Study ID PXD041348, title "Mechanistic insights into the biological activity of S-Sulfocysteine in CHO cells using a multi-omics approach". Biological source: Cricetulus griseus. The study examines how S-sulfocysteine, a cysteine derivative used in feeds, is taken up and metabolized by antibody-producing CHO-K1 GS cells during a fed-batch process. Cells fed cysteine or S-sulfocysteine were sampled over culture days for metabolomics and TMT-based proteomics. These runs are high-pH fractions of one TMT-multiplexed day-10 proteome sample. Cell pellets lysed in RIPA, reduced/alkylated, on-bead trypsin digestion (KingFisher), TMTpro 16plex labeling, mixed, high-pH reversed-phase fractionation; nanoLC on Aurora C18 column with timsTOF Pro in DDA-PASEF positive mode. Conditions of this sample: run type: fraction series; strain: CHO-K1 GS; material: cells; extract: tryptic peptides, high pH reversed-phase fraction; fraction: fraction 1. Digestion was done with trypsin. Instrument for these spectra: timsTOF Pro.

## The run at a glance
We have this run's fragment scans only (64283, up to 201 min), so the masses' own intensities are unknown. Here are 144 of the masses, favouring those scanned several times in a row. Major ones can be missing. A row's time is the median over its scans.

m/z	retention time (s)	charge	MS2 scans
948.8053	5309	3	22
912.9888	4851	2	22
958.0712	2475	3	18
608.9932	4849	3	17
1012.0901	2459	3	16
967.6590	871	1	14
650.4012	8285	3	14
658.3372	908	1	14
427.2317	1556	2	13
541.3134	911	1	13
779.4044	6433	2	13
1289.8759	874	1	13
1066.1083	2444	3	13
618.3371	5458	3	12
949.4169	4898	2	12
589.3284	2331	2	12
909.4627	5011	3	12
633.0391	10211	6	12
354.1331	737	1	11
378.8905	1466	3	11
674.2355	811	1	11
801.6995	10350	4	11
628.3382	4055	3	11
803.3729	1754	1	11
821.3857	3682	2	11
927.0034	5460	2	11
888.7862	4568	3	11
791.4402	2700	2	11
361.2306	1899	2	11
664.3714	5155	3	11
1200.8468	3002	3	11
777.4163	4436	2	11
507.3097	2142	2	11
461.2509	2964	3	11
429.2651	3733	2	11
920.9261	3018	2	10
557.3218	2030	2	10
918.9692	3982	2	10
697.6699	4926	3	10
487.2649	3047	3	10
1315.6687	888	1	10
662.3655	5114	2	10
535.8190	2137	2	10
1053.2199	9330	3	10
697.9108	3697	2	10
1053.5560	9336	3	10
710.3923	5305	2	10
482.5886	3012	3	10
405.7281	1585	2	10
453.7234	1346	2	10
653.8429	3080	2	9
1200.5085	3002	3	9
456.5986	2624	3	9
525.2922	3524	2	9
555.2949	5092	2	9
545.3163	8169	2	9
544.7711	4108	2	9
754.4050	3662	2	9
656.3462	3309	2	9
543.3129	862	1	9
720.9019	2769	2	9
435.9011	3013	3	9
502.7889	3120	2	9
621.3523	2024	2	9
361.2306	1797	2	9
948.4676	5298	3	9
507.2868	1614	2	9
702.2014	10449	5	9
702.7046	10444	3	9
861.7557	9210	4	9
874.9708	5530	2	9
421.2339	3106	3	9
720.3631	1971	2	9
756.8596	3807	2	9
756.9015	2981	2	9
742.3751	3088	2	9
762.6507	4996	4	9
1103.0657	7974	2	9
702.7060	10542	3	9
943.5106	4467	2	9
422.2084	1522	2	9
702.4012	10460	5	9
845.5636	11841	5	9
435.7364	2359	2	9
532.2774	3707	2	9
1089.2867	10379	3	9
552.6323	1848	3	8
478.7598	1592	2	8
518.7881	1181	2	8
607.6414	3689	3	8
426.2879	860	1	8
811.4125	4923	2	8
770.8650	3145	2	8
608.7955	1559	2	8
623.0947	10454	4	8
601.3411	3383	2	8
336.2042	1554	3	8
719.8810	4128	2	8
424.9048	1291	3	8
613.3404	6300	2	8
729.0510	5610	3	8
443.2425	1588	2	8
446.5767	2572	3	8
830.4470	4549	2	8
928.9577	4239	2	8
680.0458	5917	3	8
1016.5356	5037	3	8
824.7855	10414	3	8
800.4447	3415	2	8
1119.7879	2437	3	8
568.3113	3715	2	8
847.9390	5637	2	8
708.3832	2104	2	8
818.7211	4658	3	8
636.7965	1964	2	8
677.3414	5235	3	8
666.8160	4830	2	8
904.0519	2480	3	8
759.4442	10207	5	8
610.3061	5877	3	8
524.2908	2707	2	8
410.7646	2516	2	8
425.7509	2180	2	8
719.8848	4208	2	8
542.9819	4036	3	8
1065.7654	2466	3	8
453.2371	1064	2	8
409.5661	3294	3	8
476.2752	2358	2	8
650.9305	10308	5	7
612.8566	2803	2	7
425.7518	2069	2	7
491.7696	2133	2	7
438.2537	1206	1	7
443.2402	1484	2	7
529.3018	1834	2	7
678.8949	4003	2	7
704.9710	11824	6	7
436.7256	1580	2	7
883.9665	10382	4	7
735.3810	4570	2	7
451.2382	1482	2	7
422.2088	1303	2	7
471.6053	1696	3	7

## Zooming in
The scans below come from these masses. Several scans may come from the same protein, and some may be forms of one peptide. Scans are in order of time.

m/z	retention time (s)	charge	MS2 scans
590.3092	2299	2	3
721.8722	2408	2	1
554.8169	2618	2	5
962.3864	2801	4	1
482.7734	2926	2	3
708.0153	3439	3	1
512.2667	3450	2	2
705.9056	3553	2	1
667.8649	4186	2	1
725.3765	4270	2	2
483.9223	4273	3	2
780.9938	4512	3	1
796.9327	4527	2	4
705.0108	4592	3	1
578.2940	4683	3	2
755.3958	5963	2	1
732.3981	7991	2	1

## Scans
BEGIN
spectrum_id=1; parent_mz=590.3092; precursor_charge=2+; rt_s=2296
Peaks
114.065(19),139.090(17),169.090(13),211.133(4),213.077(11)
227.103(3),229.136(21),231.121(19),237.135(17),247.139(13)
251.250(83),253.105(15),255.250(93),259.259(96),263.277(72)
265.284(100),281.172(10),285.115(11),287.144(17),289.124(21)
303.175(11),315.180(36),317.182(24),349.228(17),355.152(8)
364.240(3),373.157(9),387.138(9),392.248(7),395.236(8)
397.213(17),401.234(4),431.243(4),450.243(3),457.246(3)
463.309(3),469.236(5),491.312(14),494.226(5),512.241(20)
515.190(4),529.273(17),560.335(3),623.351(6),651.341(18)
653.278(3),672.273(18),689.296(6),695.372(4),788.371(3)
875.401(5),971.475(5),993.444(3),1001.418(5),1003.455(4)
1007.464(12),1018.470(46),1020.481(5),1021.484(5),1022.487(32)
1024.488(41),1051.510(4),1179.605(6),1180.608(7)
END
Proposed peptide: (+304.21)-SVC(+57.02)PEGAR
Probability correct: 0.90
Other possibilities: none close
Fragment assignments:
y(3)	303.175
b(1)	392.248
a(2)	463.309
b(2)	491.312
y(5)-17	512.241
y(5)	529.273
a(3)	623.351
b(3)	651.341
y(6)-17	672.273
y(6)	689.296
y(7)	788.371
precursor	1179.605
precursor 13C	1180.608

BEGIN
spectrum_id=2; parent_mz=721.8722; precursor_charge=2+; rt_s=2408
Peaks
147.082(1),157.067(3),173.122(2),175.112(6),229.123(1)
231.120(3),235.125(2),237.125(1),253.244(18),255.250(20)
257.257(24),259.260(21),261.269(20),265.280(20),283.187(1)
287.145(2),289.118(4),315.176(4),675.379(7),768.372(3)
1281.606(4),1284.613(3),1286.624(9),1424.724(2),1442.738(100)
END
Proposed peptide: (+304.21)-SSSSDSGGSIVR
Probability correct: 0.60
Other possibilities: another sequence or form, 0.40
Fragment assignments:
y(7)	675.379
b(5)	768.372
precursor	1442.738

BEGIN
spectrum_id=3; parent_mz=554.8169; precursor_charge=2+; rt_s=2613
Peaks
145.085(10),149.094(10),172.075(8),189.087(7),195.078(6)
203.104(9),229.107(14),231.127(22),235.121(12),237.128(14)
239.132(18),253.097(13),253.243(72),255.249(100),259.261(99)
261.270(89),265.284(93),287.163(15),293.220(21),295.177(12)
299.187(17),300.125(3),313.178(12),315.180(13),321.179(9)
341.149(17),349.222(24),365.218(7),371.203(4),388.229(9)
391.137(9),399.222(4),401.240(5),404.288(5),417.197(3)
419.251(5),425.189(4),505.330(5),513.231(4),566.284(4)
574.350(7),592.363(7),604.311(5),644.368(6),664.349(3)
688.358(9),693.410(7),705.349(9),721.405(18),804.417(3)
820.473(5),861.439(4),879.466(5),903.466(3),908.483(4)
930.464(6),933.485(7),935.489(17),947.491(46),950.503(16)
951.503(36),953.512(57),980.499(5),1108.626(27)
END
Proposed peptide: (+304.21)-VTSEVNR
Probability correct: 0.90
Other possibilities: none close
Fragment assignments:
y(3)-17	371.203
y(3)	388.229
b(1)	404.288
b(2)	505.330
b(3)-18	574.350
b(3)	592.363
y(5)	604.311
a(4)	693.410
y(6)	705.349
b(4)	721.405
b(5)	820.473
precursor	1108.626

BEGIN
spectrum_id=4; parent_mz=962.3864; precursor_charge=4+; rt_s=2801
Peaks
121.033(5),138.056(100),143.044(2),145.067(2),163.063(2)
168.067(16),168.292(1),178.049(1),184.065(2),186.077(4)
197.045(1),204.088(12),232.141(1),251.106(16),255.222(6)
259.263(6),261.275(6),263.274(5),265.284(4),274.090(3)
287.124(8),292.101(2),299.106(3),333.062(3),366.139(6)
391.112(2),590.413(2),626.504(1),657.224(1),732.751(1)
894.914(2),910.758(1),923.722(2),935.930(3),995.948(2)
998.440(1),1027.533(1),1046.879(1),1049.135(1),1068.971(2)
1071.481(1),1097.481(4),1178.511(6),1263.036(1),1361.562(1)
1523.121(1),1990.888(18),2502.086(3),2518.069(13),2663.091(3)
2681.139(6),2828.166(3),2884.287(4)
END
Proposed peptide: no peptide assigned

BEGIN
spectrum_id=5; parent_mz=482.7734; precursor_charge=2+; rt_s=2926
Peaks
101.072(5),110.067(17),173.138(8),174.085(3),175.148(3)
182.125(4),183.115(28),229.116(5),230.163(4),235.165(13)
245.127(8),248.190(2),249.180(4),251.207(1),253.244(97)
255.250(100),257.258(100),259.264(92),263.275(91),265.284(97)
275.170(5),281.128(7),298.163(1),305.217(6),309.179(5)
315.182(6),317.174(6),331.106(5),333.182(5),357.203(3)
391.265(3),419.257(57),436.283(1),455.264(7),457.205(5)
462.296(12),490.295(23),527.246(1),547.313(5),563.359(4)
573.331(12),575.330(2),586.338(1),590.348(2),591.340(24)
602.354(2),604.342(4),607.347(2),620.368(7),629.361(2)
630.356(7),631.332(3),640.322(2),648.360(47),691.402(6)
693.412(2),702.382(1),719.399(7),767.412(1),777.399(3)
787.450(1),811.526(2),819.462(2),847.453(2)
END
Proposed peptide: (+304.21)-NATGAQV
Probability correct: 0.95
Other possibilities: none close
Fragment assignments:
immonium Q	101.072
y(2)-17	229.116
a(1)	391.265
b(1)	419.257
a(2)	462.296
b(2)	490.295
b(3)-18	573.331
b(3)	591.340
a(4)	620.368
b(4)-18	630.356
b(4)-17	631.332
b(4)	648.360
a(5)	691.402
b(5)-17	702.382
b(5)	719.399
a(6)	819.462
b(6)	847.453

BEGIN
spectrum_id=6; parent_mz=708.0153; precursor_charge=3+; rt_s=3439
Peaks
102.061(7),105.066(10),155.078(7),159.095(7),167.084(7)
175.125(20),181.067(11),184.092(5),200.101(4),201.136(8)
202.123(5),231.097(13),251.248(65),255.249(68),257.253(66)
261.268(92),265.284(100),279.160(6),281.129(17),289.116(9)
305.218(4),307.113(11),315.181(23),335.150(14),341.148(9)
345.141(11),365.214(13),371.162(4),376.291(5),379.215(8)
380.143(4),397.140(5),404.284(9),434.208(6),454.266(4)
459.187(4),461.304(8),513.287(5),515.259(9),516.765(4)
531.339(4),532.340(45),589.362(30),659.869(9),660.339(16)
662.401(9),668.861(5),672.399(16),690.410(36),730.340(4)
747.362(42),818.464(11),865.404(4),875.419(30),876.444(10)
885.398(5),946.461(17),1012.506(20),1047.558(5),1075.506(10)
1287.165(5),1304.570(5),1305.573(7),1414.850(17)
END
Proposed peptide: (+304.21)-VGAGTQGGDEAQSQVEER
Probability correct: 0.99
Other possibilities: none close
Fragment assignments:
a(1)	376.291
b(1)	404.284
b(2)	461.304
b(3)	532.340
b(4)	589.362
y(5)	660.339
b(5)-18	672.399
b(5)	690.410
y(6)-17	730.340
y(6)	747.362
b(6)	818.464
y(7)	875.419
y(8)	946.461
y(9)	1075.506
y(12)	1304.570
y(12) 13C	1305.573

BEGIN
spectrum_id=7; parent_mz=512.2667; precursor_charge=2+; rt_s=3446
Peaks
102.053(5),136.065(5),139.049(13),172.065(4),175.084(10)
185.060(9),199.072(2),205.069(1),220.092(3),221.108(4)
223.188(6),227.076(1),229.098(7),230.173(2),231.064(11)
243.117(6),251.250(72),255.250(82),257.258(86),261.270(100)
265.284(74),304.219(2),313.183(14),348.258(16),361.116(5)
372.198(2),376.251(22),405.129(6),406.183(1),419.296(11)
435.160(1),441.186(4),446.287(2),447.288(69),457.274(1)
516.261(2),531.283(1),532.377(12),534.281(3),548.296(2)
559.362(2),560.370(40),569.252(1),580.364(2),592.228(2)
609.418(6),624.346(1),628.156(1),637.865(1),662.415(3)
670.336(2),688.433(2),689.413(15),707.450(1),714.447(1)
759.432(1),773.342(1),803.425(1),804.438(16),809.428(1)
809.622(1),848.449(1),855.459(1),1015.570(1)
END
Proposed peptide: (+304.21)-AALEDSN
Probability correct: 0.90
Other possibilities: none close
Fragment assignments:
y(2)	220.092
a(1)	348.258
b(1)	376.251
a(2)	419.296
b(2)	447.288
a(3)	532.377
b(3)	560.370
b(4)	689.413
b(5)	804.438

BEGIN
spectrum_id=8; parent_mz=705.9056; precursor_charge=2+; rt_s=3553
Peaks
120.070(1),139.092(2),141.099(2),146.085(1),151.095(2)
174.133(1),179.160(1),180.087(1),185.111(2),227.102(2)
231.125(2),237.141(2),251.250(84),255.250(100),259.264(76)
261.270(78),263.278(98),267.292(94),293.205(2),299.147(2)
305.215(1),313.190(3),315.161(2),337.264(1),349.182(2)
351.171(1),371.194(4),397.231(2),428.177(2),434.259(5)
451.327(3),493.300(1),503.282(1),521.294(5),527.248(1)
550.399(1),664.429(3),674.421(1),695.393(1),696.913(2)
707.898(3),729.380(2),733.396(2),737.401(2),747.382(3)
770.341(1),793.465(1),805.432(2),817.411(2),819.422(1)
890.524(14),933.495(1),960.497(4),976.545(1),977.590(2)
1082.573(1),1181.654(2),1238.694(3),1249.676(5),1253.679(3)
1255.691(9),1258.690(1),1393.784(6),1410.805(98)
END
Proposed peptide: (+304.21)-ESPENVK(+304.21)
Probability correct: 0.90
Other possibilities: none close
Fragment assignments:
cleaved tag	305.215
b(1)	434.259
y(1)	451.327
a(2)	493.300
b(2)-18	503.282
b(2)	521.294
y(2)	550.399
y(3)	664.429
precursor-18^2	696.913
b(4)-18	729.380
b(4)	747.382
y(4)	793.465
y(5)	890.524
b(6)	960.497
precursor	1410.805

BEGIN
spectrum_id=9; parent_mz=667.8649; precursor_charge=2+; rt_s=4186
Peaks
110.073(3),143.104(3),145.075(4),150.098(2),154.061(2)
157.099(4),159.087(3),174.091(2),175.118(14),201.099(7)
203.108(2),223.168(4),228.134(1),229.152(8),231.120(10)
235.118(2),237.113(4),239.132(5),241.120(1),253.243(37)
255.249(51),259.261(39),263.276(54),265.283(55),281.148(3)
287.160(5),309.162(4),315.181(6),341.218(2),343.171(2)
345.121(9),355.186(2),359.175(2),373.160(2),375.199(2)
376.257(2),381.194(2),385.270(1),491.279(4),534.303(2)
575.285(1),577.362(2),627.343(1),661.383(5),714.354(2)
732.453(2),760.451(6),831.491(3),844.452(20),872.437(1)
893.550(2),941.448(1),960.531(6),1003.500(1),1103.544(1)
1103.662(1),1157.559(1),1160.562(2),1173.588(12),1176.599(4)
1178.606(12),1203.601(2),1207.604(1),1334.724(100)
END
Proposed peptide: (+304.21)-ADIGVAEAER
Probability correct: 0.85
Other possibilities: another sequence or form, 0.15
Fragment assignments:
y(1)	175.118
y(3)	375.199
b(2)	491.279
y(5)	575.285
b(4)	661.383
a(5)	732.453
b(5)	760.451
b(6)	831.491
y(8)	844.452
b(7)	960.531
precursor	1334.724

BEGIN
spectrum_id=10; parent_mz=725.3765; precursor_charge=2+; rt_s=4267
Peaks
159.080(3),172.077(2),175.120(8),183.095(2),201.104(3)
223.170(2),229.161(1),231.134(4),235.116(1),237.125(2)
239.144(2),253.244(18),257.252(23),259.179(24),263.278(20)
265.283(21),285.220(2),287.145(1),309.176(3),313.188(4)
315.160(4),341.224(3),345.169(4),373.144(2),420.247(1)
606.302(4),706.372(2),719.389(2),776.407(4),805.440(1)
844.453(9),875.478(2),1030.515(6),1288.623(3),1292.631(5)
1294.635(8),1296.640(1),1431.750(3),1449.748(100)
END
Relative to scan 9, the neutral mass is about 115.02 Da heavier. Shared peaks include scan 9's y(1) and y(8). Shifted by that mass: that scan's b(2) to 606.302 (b(3) here), b(4) to 776.407 (b(5) here), b(5) to 875.478 (b(6) here).
Proposed peptide: (+304.21)-DADIGVAEAER
Probability correct: 0.90
Other possibilities: none close
Fragment assignments:
y(1)	175.120
b(1)	420.247
b(3)	606.302
b(4)	719.389
b(5)	776.407
y(8)	844.453
b(6)	875.478
y(10)	1030.515
precursor	1449.748

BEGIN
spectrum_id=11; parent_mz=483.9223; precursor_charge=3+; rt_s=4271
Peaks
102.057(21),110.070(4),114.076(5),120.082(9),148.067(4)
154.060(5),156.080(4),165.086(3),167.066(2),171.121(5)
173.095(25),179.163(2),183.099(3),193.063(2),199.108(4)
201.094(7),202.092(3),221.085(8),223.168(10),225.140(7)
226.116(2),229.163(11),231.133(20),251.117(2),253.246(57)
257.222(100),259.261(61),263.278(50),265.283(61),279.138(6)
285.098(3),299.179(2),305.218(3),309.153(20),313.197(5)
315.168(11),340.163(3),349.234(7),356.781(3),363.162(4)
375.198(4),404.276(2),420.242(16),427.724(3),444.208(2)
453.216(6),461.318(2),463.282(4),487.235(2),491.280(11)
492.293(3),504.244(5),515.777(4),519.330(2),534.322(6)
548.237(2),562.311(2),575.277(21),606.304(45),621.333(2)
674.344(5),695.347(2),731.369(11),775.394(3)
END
Against scan 9, this peptide measures about 115.03 Da heavier. Recurring here: scan 9's y(3) and y(5). Shifted by that mass: scan 9's b(2) to 606.304 (b(3) here).
Proposed peptide: (+304.21)-DADIGVAEAER
Probability correct: 0.99
Other possibilities: none close
Fragment assignments:
y(5)-18^2	279.138
y(3)	375.198
b(1)	420.242
a(2)	463.282
b(2)	491.280
y(4)	504.244
y(5)	575.277
b(3)	606.304
y(6)	674.344
y(7)	731.369

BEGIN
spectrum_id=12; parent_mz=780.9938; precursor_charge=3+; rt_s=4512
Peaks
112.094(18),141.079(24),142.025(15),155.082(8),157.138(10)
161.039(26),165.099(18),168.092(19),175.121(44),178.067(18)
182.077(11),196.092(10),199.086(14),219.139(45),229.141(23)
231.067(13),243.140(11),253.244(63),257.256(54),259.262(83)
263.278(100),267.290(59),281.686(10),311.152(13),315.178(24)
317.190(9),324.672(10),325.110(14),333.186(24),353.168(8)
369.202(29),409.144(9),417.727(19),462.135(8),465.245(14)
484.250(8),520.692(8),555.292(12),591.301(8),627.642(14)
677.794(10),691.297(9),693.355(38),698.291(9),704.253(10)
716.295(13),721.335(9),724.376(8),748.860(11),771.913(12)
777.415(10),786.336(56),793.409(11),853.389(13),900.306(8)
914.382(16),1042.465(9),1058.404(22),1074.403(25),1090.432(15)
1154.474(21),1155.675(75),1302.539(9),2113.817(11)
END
Proposed peptide: (+304.21)-C(+57.02)LDC(+57.02)ADDLC(+57.02)QAC(+57.02)ADGHR
Probability correct: 0.99
Other possibilities: none close
Fragment assignments:
y(1)	175.121
y(3)	369.202
b(1)	465.245
b(3)	693.355
y(7)	786.336
b(4)	853.389
y(8)	914.382
y(9)	1074.403
b(7)	1154.474
y(11)	1302.539

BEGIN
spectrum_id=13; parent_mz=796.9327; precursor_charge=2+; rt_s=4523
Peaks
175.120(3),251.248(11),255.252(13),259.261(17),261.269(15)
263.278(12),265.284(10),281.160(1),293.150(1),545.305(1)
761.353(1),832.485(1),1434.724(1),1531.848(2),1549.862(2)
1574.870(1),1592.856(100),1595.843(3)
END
Proposed peptide: (+304.21)-NTAQLSEQLER
Probability correct: 0.90
Other possibilities: none close
Fragment assignments:
y(1)	175.120
y(4)	545.305
b(5)	832.485
precursor	1592.856

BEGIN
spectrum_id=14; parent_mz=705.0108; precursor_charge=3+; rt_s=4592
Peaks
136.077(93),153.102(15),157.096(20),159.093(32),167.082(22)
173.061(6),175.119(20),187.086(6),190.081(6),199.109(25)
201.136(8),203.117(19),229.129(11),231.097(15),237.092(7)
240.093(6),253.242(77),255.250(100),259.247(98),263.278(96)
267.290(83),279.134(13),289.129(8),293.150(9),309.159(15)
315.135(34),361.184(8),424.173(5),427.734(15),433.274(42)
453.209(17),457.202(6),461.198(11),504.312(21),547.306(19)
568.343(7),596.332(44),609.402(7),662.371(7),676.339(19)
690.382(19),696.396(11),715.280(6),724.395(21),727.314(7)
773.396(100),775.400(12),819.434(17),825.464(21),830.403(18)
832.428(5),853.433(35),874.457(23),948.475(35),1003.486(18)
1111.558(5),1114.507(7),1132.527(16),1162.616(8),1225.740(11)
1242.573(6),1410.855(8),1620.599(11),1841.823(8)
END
Proposed peptide: (+304.21)-QYQEQEETPEMVAAR
Probability correct: 0.99
Other possibilities: none close
Fragment assignments:
immonium Y	136.077
y(1)	175.119
y(2)-17	229.129
b(1)	433.274
y(5)	547.306
a(2)	568.343
b(2)	596.332
y(6)	676.339
a(3)	696.396
b(3)	724.395
y(7)	773.396
b(4)	853.433
y(8)	874.457
y(9)	1003.486
y(10)-18	1114.507
y(10)	1132.527
y(11)-18	1242.573

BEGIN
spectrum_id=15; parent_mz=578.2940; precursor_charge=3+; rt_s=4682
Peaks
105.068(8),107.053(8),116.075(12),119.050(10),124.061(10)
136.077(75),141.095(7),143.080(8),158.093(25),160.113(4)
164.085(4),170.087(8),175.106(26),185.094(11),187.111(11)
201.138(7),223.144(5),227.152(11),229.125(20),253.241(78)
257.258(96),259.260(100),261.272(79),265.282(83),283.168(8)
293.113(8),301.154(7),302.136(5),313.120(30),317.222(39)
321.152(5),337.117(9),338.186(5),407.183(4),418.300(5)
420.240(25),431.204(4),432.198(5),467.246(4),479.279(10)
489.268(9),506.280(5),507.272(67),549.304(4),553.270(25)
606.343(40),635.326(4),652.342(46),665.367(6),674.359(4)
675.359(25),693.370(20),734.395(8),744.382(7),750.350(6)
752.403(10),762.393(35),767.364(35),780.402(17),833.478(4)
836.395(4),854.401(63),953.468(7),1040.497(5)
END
Proposed peptide: (+304.21)-DSVSSVSDVSQYR
Probability correct: 0.99
Other possibilities: none close
Fragment assignments:
immonium Y	136.077
y(1)-17	158.093
int(VSD)	302.136
y(2)-17	321.152
y(2)	338.186
b(1)	420.240
a(2)	479.279
b(2)-18	489.268
b(2)	507.272
y(4)	553.270
b(3)	606.343
y(5)	652.342
b(4)-18	675.359
b(4)	693.370
y(6)-17	750.350
b(5)-18	762.393
y(6)	767.364
b(5)	780.402
y(7)-18	836.395
y(7)	854.401
y(8)	953.468
y(9)	1040.497

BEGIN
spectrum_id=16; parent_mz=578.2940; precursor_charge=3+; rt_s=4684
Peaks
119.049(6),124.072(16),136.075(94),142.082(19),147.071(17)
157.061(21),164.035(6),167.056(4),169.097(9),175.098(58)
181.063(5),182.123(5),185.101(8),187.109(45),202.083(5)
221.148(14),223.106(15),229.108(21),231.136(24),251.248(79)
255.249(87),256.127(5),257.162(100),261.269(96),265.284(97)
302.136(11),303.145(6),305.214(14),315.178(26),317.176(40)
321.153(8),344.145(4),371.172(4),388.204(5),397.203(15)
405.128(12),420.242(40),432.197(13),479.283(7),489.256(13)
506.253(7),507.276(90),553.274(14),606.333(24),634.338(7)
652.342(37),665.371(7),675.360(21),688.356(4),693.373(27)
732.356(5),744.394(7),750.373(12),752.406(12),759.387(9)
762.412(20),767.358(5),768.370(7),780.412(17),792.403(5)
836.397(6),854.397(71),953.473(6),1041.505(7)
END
Same precursor as scan 15 and at about the same time. Shared peaks include that scan's b(3), b(4), b(5), y(4), y(5), y(6), y(7) and y(8).
Proposed peptide: (+304.21)-DSVSSVSDVSQYR
Probability correct: 0.99
Other possibilities: none close
Fragment assignments:
immonium Y	136.075
int(VSD)	302.136
cleaved tag	305.214
y(2)-17	321.153
b(1)	420.242
a(2)	479.283
b(2)-18	489.256
b(2)	507.276
y(4)	553.274
b(3)	606.333
y(5)-18	634.338
y(5)	652.342
b(4)-18	675.360
b(4)	693.373
y(6)	767.358
b(5)	780.412
y(7)-18	836.397
y(7)	854.397
y(8)	953.473

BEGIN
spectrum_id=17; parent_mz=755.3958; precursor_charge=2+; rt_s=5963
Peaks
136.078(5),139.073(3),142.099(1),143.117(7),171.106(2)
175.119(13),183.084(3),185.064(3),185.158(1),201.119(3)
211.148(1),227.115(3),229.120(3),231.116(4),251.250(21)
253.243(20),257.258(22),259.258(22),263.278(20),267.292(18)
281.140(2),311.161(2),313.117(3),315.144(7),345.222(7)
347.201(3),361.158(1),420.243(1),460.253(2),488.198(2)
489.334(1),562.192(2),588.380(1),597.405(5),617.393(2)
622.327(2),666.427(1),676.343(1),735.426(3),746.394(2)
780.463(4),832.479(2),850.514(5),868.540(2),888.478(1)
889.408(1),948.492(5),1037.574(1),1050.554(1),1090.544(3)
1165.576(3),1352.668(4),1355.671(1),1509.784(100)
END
Proposed peptide: (+304.21)-DAMITVDDGIR
Probability correct: 0.90
Other possibilities: none close
Fragment assignments:
y(1)	175.119
y(3)	345.222
b(1)	420.243
y(4)	460.253
b(3)	622.327
precursor-18^2	746.394
y(8)	888.478
b(7)	1050.554
y(10)	1090.544
b(8)	1165.576

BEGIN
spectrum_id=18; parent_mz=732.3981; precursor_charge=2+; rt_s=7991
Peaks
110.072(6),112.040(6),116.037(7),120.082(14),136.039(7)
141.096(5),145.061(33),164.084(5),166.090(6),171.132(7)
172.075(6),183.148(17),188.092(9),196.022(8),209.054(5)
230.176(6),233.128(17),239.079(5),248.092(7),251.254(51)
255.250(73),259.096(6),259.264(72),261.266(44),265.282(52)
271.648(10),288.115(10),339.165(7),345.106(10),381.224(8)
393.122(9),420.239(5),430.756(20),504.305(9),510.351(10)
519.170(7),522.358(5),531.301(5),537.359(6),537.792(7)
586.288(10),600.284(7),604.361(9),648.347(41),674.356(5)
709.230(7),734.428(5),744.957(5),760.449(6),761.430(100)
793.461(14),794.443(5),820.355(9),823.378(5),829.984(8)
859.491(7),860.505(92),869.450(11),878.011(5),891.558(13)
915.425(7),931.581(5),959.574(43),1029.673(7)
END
Proposed peptide: (+304.21)-VDEIVVLSGDN
Probability correct: 0.98
Other possibilities: none close
Fragment assignments:
y(2)	248.092
y(6)-18	586.288
b(3)	648.347
b(4)	761.430
b(5)	860.505
a(6)	931.581
b(6)	959.574

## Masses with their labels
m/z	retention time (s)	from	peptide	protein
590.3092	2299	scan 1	(+304.21)-SVC(+57.02)PEGAR	Epidermal growth factor receptor kinase substrate 8 (A0A061I028)
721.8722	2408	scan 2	(+304.21)-SSSSDSGGSIVR (uncertain)	Epidermal growth factor receptor kinase substrate 8 (A0A061I028), if the peptide is right
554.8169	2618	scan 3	(+304.21)-VTSEVNR	Flot2
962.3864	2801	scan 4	not assigned	-
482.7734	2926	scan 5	(+304.21)-NATGAQV	Flot2
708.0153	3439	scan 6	(+304.21)-VGAGTQGGDEAQSQVEER	RING-type E3 ubiquitin transferase (G3HA59)
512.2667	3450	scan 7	(+304.21)-AALEDSN	Epidermal growth factor receptor kinase substrate 8 (A0A061I028)
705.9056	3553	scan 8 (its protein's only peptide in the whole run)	(+304.21)-ESPENVK(+304.21)	Nol7 (rests on one peptide)
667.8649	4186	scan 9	(+304.21)-ADIGVAEAER	Flot2
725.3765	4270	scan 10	(+304.21)-DADIGVAEAER	Flot2
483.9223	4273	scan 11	(+304.21)-DADIGVAEAER	Flot2
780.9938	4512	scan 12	(+304.21)-C(+57.02)LDC(+57.02)ADDLC(+57.02)QAC(+57.02)ADGHR	RING-type E3 ubiquitin transferase (G3HA59)
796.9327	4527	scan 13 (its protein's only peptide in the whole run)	(+304.21)-NTAQLSEQLER	Sodium/potassium-transporting ATPase subunit beta-1 (G3HYL9) (rests on one peptide)
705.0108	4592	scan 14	(+304.21)-QYQEQEETPEMVAAR	Epidermal growth factor receptor kinase substrate 8 (A0A061I028)
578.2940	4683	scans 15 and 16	(+304.21)-DSVSSVSDVSQYR	Epidermal growth factor receptor kinase substrate 8 (A0A061I028)
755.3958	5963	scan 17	(+304.21)-DAMITVDDGIR	Epidermal growth factor receptor kinase substrate 8 (A0A061I028)
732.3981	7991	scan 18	(+304.21)-VDEIVVLSGDN	Flot2

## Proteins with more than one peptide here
- Scans 1, 7, 14, 15, 16 and 17: 5 peptides of Epidermal growth factor receptor kinase substrate 8 (H671_8g19417, A0A061I028). These scans cover residues 54-66, 79-89, 253-267, 766-773 and 783-789 of its 823 residues. Scan 2 may belong here too.
- Scans 3, 5, 9, 10, 11 and 18: 5 peptides of Flotillin (Flot2, G3I7X1). These scans cover residues 178-188, 378-388, 391-397 and 422-428 of its 428 residues.
- Scans 6 and 12: 2 peptides of RING-type E3 ubiquitin transferase (I79_007301, G3HA59). These scans cover residues 378-394 and 588-605 of its 1274 residues.